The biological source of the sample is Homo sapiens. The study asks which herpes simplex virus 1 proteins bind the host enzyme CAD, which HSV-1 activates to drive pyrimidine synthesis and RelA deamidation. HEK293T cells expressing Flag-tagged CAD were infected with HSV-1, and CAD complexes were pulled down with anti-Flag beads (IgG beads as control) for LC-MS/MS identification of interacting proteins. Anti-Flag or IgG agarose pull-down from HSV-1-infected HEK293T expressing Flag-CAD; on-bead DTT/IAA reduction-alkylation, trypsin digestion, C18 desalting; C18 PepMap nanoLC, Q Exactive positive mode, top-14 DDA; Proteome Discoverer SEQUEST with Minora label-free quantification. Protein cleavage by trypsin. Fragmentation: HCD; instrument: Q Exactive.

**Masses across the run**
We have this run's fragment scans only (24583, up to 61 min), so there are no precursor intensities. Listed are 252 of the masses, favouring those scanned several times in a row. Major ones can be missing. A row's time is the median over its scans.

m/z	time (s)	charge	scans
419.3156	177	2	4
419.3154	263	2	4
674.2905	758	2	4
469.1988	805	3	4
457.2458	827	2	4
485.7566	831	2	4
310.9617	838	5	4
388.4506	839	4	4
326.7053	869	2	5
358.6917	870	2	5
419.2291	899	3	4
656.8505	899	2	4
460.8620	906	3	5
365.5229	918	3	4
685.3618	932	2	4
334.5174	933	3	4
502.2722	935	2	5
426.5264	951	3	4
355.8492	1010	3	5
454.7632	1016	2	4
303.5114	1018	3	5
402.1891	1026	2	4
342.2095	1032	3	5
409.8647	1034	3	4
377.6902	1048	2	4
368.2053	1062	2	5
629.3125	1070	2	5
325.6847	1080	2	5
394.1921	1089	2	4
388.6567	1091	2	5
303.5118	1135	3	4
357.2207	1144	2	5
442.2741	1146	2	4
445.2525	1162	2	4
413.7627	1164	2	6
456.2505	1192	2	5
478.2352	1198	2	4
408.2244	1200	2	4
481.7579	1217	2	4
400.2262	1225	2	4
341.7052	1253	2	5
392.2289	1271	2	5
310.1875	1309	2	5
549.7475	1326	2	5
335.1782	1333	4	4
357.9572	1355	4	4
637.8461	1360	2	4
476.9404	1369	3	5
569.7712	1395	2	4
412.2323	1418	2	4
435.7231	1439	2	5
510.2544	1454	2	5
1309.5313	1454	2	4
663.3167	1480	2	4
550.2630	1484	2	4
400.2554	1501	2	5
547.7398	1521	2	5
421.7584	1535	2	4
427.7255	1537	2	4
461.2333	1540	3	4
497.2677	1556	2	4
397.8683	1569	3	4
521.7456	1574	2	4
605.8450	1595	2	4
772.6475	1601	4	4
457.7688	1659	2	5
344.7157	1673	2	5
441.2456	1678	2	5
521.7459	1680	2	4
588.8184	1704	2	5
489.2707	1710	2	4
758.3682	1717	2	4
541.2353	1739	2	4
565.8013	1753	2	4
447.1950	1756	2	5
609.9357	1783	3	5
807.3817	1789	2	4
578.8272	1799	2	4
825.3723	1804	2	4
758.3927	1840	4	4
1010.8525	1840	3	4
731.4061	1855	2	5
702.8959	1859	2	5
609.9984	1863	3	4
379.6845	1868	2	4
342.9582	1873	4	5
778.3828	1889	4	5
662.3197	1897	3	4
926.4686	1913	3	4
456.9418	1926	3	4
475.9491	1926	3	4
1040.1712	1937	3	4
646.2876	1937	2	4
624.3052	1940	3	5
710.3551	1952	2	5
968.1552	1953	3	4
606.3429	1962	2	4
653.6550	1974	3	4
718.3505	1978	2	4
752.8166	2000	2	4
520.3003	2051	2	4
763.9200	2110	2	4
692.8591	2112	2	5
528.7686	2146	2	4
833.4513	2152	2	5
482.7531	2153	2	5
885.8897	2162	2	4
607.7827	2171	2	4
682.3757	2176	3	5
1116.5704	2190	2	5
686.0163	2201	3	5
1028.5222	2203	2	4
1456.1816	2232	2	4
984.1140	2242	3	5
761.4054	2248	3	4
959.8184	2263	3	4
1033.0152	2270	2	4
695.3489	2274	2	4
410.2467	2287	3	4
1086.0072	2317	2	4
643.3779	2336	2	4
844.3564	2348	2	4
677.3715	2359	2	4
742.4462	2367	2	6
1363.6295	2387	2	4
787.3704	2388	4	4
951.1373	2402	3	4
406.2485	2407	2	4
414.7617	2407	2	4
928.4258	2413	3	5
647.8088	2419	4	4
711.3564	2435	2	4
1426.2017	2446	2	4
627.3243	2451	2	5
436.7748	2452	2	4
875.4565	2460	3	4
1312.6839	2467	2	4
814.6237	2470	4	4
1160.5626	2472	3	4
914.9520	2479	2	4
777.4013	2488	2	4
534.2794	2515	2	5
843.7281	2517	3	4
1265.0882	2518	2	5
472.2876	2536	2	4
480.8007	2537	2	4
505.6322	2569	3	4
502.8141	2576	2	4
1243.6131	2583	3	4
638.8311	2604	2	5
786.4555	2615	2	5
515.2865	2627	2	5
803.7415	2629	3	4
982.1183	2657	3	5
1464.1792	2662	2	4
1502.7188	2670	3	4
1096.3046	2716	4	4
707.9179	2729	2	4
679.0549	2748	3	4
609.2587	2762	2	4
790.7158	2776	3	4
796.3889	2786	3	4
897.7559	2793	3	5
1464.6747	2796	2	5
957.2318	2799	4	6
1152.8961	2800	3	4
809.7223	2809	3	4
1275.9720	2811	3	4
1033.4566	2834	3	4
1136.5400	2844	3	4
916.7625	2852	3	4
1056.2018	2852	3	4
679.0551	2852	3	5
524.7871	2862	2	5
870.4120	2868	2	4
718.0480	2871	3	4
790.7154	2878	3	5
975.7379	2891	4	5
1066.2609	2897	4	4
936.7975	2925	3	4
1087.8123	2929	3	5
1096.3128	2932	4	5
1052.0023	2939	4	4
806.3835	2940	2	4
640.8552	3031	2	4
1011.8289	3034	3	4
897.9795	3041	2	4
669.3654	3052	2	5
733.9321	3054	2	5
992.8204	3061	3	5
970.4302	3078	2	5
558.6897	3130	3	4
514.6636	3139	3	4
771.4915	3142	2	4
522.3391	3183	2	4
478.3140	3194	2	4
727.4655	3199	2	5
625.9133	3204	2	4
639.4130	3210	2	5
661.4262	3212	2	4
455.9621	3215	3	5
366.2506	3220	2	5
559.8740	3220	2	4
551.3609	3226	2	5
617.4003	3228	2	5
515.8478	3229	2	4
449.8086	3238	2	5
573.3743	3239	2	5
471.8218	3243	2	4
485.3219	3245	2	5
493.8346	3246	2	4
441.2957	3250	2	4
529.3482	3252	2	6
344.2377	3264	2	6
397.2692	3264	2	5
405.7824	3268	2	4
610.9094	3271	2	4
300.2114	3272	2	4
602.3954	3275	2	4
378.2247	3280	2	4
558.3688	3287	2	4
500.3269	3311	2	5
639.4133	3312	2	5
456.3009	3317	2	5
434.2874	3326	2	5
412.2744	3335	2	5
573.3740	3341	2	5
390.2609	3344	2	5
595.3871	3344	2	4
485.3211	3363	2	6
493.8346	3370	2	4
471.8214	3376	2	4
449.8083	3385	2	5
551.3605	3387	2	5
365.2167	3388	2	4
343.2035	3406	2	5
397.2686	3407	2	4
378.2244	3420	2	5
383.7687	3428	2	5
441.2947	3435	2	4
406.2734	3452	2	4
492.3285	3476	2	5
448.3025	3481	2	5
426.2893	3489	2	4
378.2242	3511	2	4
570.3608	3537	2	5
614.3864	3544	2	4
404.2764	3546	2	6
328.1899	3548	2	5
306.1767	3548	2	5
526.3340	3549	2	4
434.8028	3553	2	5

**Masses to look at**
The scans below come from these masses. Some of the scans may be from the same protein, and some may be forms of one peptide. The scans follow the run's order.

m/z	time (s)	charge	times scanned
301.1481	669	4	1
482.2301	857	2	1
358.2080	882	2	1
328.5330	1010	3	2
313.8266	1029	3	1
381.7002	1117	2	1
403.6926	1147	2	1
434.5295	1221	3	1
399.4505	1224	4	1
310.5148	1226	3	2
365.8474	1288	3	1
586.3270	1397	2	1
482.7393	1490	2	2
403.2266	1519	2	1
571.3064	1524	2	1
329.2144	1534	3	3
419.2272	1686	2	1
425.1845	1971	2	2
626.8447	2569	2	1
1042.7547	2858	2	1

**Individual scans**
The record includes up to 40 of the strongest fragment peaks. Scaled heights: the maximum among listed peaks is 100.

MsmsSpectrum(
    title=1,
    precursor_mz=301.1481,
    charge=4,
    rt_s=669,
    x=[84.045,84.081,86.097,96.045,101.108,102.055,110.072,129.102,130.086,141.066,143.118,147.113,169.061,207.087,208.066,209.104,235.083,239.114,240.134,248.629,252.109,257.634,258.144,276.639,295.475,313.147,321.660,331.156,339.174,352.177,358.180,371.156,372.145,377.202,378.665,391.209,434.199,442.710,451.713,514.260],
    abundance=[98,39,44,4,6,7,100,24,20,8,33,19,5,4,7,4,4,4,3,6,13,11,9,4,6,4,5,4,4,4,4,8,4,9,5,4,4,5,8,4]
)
Fragment annotation: 147.113 y1, 377.202 y3, 514.260 y4, 257.634 y4++, 451.713 y7++, 339.174 y8+++, 358.180 y9+++, 129.102 y1-H2O, 130.086 y1-NH3, 258.144 y2-H2O, 248.629 y4-H2O++, 442.710 y7-H2O++, 169.061 b2-H2O, 102.055 a1, 239.114 internal-HT, 252.109 internal-HN, 84.045 imm(E-H2O), 84.081 imm(K-NH3), 86.097 imm(L/I), 101.108 imm(K), 110.072 imm(H)
Peptide: EGLHNHHTEK (firm, 99%)

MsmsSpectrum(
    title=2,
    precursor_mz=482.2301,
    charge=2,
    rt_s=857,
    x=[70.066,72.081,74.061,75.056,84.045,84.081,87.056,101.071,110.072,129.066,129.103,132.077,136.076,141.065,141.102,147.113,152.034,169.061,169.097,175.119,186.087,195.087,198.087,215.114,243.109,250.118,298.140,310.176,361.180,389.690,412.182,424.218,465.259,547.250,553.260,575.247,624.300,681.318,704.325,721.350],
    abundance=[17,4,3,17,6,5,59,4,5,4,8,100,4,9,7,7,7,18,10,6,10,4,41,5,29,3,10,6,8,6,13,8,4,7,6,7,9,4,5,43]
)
Fragment annotation: 147.113 y1, 310.176 y2, 424.218 y3, 553.260 y4, 681.318 y5, 389.690 y6++, 186.087 b2, 129.103 y1-H2O, 169.061 b2-NH3, 70.066 imm(P), 84.045 imm(E-H2O), 84.081 imm(K-NH3), 87.056 imm(N), 101.071 imm(Q), 136.076 imm(Y)
Peptide: GQPQENYK (good, 95%)

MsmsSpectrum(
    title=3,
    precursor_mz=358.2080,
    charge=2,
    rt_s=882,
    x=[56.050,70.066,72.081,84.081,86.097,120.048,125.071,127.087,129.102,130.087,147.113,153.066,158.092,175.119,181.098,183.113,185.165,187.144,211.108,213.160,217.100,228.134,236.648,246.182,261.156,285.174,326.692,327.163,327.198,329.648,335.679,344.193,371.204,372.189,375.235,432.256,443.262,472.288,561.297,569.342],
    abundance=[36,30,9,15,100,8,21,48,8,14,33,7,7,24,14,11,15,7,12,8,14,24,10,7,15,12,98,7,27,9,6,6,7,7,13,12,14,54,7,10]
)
Fragment annotation: nothing assigned
Peptide: none found

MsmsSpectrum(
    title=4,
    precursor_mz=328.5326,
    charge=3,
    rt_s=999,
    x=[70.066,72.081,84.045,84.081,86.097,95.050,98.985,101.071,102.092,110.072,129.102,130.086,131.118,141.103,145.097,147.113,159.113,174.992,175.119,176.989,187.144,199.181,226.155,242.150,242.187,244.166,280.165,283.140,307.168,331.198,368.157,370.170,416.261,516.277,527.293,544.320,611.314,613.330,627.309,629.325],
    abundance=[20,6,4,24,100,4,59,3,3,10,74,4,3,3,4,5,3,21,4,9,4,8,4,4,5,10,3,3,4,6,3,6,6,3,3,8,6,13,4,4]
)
Fragment annotation: nothing assigned
Peptide: no peptide assigned

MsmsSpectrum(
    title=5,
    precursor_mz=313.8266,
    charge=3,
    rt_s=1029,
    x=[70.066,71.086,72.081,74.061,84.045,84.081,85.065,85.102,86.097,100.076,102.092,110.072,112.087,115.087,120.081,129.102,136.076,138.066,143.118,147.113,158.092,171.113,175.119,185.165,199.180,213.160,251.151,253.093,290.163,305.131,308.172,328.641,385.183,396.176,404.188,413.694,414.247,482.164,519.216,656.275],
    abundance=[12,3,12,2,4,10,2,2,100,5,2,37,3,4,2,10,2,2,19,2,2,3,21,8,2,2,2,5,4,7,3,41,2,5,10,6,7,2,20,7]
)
Fragment annotation: 175.119 y1, 404.188 y3, 519.216 y4, 656.275 y5, 328.641 y5++, 385.183 y6++, 413.694 y7++, 171.113 b2, 158.092 y1-NH3, 143.118 a2, 251.151 internal-LH, 253.093 internal-HD, 308.172 internal-GLH, 482.164 internal-HDND, 86.097 imm(L/I), 110.072 imm(H), 112.087 imm(R-NH3)
Peptide: LGLHDNDR (firm, 99%)

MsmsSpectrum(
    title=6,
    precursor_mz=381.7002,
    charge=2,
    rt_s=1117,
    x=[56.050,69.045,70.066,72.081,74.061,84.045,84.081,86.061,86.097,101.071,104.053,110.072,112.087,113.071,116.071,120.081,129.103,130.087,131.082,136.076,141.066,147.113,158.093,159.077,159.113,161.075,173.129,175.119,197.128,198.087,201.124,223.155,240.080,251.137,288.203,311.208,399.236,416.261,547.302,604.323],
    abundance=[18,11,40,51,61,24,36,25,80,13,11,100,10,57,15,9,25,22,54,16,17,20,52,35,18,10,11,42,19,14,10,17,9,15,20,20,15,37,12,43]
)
Fragment annotation: 175.119 y1, 288.203 y2, 416.261 y3, 547.302 y4, 604.323 y5, 159.077 b2, 158.093 y1-NH3, 399.236 y3-NH3, 141.066 b2-H2O, 198.087 b3-H2O, 131.082 a2, 74.061 imm(T), 84.045 imm(Q-NH3), 86.097 imm(L/I), 101.071 imm(Q), 104.053 imm(M), 112.087 imm(R-NH3)
Peptide: GTGMQIR (firm, 99%)

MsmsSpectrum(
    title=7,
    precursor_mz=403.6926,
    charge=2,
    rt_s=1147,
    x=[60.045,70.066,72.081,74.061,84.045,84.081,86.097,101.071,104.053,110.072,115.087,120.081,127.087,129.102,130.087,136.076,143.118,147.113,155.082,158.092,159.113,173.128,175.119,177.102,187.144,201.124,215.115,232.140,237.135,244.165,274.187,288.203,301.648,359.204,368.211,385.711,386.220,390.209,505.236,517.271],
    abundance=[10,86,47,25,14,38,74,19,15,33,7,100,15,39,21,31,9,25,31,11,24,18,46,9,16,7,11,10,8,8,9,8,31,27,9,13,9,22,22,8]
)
Fragment annotation: 175.119 y1, 232.140 y2, 390.209 y4, 505.236 y5, 301.648 y6++, 158.092 y1-NH3, 215.115 y2-NH3, 177.102 a2, 70.066 imm(P), 74.061 imm(T), 120.081 imm(F)
Peptide: FGPDGTGR (good, 90%)

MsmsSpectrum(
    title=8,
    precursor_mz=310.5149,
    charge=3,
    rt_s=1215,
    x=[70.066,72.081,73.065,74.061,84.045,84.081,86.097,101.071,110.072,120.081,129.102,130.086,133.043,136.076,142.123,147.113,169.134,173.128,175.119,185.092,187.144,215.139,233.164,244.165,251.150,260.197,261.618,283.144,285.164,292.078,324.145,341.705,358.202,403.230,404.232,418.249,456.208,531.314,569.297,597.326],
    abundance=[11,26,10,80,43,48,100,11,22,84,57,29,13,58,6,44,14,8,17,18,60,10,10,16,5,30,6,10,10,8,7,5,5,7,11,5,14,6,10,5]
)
Fragment annotation: nothing assigned
Peptide: none found

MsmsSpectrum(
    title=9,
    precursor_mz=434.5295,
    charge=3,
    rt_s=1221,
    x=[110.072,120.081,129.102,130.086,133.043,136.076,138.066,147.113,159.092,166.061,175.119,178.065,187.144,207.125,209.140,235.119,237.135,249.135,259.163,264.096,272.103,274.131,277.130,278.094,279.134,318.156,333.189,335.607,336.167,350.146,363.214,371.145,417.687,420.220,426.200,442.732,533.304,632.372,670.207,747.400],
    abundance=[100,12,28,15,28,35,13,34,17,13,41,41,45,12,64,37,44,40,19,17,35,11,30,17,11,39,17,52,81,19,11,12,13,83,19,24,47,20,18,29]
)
Fragment annotation: 175.119 y1, 333.189 y3, 420.220 y4, 533.304 y5, 632.372 y6, 747.400 y7, 442.732 y8++, 278.094 b4++, 670.207 b5, 335.607 b5++, 133.043 a1, 350.146 internal-PHD, 110.072 imm(H)
Peptide: C[+57.0215]C[+57.0215]PHDVLSGTR (firm, 99%)

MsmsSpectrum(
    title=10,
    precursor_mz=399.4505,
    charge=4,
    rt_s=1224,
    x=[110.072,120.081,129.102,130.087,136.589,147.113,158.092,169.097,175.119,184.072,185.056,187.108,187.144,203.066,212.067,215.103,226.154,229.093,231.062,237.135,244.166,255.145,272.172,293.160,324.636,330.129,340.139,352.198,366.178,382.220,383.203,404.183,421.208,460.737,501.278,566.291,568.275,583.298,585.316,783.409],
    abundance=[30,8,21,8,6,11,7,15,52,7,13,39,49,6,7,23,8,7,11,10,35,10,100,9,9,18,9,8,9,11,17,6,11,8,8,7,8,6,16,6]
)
Fragment annotation: 175.119 y1, 272.172 y2, 136.589 y2++, 501.278 y4, 215.103 b2, 330.129 b3, 158.092 y1-NH3, 255.145 y2-NH3, 382.220 y3-H2O, 383.203 y3-NH3, 783.409 y7-H2O, 460.737 y8-H2O++, 187.108 a2, 203.066 internal-DD-CO, 231.062 internal-DD, 237.135 internal-VH, 366.178 internal-EVH, 110.072 imm(H)
Peptide: VDDVEVHTAQTQPR (good, 85%)

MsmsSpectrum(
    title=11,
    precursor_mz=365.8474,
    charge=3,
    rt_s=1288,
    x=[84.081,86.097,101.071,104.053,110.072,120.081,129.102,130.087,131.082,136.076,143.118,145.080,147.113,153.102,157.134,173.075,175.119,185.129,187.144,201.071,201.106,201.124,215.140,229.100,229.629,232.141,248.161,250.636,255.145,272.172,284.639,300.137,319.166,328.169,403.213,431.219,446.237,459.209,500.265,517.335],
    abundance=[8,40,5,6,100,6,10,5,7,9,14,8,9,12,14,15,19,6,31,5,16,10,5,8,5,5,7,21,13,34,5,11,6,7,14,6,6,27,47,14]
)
Fragment annotation: nothing assigned
Peptide: no reliable match

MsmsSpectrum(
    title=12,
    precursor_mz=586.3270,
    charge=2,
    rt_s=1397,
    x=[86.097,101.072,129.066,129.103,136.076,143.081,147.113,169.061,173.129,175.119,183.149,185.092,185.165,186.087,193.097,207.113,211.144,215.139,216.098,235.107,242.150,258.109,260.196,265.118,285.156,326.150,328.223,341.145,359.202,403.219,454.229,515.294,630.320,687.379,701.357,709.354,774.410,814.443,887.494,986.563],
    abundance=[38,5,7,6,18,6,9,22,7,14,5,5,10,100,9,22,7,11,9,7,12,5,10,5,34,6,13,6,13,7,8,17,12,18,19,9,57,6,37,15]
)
Fragment annotation: 175.119 y1, 687.379 y6, 774.410 y7, 887.494 y8, 986.563 y9, 186.087 b2, 285.156 b3, 169.061 b2-NH3, 258.109 internal-QE, 86.097 imm(L/I), 101.072 imm(Q)
Peptide: GQVISGQEVVR (firm, 99%)

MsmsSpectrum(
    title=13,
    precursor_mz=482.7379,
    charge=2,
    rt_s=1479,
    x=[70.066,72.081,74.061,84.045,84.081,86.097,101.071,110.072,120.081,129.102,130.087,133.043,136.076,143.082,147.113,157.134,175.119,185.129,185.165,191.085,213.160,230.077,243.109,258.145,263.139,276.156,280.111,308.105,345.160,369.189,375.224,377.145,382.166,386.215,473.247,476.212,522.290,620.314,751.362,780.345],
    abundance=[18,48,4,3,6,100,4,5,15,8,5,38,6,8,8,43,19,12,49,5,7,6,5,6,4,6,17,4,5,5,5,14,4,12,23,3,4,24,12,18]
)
Fragment annotation: 175.119 y1, 386.215 y3, 473.247 y4, 620.314 y5, 780.345 y6, 185.129 b2, 345.160 b3, 369.189 y3-NH3, 382.166 y6-NH3++, 157.134 a2, 280.111 internal-C[+57.0215]F-CO, 308.105 internal-C[+57.0215]F, 70.066 imm(P), 86.097 imm(L/I), 120.081 imm(F), 133.043 imm(C(cam))
Peptide: ALC[+57.0215]FSPNR (firm, 99%)

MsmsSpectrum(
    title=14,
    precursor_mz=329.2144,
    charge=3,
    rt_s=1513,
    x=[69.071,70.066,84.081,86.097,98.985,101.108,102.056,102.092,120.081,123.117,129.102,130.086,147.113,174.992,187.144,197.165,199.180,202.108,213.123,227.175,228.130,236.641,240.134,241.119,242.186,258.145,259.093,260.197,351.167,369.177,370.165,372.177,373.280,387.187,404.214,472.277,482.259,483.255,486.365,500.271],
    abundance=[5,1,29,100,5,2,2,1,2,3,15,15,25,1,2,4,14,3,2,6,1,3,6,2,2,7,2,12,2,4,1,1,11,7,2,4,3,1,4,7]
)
Fragment annotation: 147.113 y1, 260.197 y2, 373.280 y3, 187.144 y3++, 486.365 y4, 258.145 b2, 387.187 b3, 500.271 b4, 129.102 y1-H2O, 130.086 y1-NH3, 242.186 y2-H2O, 240.134 b2-H2O, 241.119 b2-NH3, 369.177 b3-H2O, 370.165 b3-NH3, 482.259 b4-H2O, 101.108 a1, 472.277 a4, 199.180 internal-IL-CO, 227.175 internal-IL, 259.093 internal-EE, 372.177 internal-EEI, 84.081 imm(K-NH3), 86.097 imm(L/I), 102.056 imm(E)
Peptide: KEEILLIK (good, 90%)

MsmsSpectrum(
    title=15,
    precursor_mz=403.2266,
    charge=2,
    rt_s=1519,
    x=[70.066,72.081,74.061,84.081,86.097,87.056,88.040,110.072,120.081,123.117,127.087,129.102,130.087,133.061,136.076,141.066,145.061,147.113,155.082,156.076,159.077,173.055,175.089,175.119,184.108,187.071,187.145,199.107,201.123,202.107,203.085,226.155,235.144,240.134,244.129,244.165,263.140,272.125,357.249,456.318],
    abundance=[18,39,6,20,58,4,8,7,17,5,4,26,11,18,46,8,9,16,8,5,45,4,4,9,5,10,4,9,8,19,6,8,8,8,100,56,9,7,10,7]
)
Fragment annotation: 147.113 y1, 244.165 y2, 357.249 y3, 456.318 y4, 187.071 b2, 129.102 y1-H2O, 130.087 y1-NH3, 226.155 y2-H2O, 88.040 a1, 159.077 a2, 235.144 internal-YV-CO, 263.140 internal-YV, 70.066 imm(P), 72.081 imm(V), 84.081 imm(K-NH3), 86.097 imm(L/I), 136.076 imm(Y)
Peptide: DAYVLPK (firm, 98%)

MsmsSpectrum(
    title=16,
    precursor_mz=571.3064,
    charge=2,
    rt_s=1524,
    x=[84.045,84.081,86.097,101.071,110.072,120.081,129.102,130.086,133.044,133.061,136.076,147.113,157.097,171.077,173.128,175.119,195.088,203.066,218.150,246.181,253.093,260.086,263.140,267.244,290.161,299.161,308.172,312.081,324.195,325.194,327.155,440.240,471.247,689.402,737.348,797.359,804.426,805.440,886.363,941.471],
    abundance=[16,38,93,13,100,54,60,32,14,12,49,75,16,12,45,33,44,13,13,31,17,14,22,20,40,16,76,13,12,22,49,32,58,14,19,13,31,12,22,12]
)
Fragment annotation: 147.113 y1, 246.181 y2, 689.402 y6, 804.426 y7, 471.247 y8++, 797.359 b7, 129.102 y1-H2O, 130.086 y1-NH3, 173.128 a2, 84.081 imm(K-NH3), 86.097 imm(L/I), 110.072 imm(H), 133.044 imm(C(cam))
Peptide: SLHDALC[+57.0215]VVK (firm, 99%)

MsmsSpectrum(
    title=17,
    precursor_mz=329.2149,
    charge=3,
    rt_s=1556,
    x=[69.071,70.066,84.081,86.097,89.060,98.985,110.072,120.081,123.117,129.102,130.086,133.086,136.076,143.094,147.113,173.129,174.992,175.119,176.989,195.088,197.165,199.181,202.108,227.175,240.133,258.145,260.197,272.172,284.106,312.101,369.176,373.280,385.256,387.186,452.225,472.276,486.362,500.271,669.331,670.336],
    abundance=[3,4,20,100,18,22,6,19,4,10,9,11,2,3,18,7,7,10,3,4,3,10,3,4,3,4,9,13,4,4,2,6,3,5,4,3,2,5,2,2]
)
Same precursor as scan 14. The peaks in common include scan 14's b2, b3, b4, y1, y2, y3 and y4.
Fragment annotation: 147.113 y1, 260.197 y2, 373.280 y3, 486.362 y4, 258.145 b2, 387.186 b3, 500.271 b4, 129.102 y1-H2O, 130.086 y1-NH3, 240.133 b2-H2O, 369.176 b3-H2O, 472.276 a4, 199.181 internal-IL-CO, 227.175 internal-IL, 84.081 imm(K-NH3), 86.097 imm(L/I)
Peptide: KEEILLIK (good, 90%)

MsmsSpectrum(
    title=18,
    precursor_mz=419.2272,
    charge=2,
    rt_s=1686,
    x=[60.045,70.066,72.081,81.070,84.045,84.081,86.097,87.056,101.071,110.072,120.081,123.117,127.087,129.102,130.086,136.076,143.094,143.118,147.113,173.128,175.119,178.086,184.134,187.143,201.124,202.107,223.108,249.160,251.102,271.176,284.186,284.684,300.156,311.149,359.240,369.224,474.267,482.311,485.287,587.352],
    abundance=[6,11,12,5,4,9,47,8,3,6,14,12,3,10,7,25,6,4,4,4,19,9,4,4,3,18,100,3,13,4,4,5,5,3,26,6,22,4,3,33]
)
Fragment annotation: 175.119 y1, 359.240 y3, 474.267 y4, 587.352 y5, 251.102 b2, 271.176 y2-NH3, 60.045 a1, 223.108 a2, 300.156 internal-LDA, 86.097 imm(L/I), 136.076 imm(Y)
Peptide: SYLDAIR (good, 95%)

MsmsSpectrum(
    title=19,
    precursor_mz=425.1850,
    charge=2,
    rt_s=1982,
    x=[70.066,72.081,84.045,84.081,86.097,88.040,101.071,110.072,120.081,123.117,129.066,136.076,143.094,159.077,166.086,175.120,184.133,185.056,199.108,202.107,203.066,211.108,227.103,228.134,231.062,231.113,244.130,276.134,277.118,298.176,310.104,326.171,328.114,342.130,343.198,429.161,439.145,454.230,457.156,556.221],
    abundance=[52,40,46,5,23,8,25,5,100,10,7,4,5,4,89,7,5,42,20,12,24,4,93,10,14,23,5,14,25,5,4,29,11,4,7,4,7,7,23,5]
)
Fragment annotation: 166.086 y1, 231.062 b2, 328.114 b3, 457.156 b4, 556.221 b5, 276.134 y2-H2O, 277.118 y2-NH3, 310.104 b3-H2O, 439.145 b4-H2O, 88.040 a1, 203.066 a2, 429.161 a4, 199.108 internal-PE-CO, 227.103 internal-PE, 228.134 internal-VQ, 326.171 internal-PEV, 342.130 internal-DPE, 454.230 internal-PEVQ, 70.066 imm(P), 72.081 imm(V), 84.045 imm(E-H2O), 101.071 imm(Q), 120.081 imm(F)
Peptide: DDPEVQF (firm, 98%)

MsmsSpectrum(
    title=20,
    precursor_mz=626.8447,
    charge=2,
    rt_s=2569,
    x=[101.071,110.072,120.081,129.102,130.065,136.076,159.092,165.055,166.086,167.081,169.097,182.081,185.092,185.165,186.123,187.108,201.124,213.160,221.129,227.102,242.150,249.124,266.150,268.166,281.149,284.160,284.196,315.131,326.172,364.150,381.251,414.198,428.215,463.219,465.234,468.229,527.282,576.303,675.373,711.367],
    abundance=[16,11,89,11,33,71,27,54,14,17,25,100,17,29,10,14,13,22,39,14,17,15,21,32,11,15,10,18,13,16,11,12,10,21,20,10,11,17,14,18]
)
Fragment annotation: 182.081 y1, 281.149 y2, 465.234 y4, 213.160 b2, 576.303 b5, 675.373 b6, 185.165 a2, 266.150 internal-PSV-H2O, 284.160 internal-PSV, 364.150 internal-SEF, 463.219 internal-SEFV, 120.081 imm(F), 136.076 imm(Y)
Peptide: VISEFVIPSVY (firm, 99%)

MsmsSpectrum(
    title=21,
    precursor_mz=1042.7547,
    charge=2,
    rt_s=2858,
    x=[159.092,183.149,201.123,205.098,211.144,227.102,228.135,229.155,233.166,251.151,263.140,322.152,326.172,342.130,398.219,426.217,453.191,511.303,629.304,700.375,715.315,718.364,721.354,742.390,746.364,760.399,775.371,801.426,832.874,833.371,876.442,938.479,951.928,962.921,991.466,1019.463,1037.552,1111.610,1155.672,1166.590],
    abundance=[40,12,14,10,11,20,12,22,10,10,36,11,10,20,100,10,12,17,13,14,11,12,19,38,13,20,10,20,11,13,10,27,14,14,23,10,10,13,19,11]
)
Fragment annotation: nothing assigned
Peptide: no peptide assigned

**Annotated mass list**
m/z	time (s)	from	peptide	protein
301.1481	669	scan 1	EGLHNHHTEK	-
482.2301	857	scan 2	GQPQENYK	-
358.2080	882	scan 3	no label	-
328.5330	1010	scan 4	no label	-
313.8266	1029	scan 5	LGLHDNDR	LUC7L2 (or a close relative)
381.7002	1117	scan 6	GTGMQIR	DNAJA1
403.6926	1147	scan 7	FGPDGTGR	AKAP8
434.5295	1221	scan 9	C[+57.0215]C[+57.0215]PHDVLSGTR	LUC7L2
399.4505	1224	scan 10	VDDVEVHTAQTQPR	-
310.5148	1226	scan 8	no label	-
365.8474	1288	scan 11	no label	-
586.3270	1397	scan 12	GQVISGQEVVR	PPIG
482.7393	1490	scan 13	ALC[+57.0215]FSPNR	RACK1
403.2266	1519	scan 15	DAYVLPK	RPS26P11 (or a close relative)
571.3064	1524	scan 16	SLHDALC[+57.0215]VVK	TCP1
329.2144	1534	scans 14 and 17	KEEILLIK	CAD
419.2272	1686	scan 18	SYLDAIR	MKRN2
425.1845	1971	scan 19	DDPEVQF	-
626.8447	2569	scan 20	VISEFVIPSVY	MKRN2
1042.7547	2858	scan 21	no label	-

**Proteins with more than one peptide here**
- Scans 5 and 9: 2 peptides of Putative RNA-binding protein Luc7-like 2 (LUC7L2, Q9Y383). These scans cover residues 43-53 and 197-204 of its 392 residues. 1 of the peptides could also come from a close relative.
- Scans 18 and 20: 2 peptides of E3 ubiquitin-protein ligase makorin-2 (MKRN2, Q9H000). These scans cover residues 146-152 and 293-303 of its 416 residues.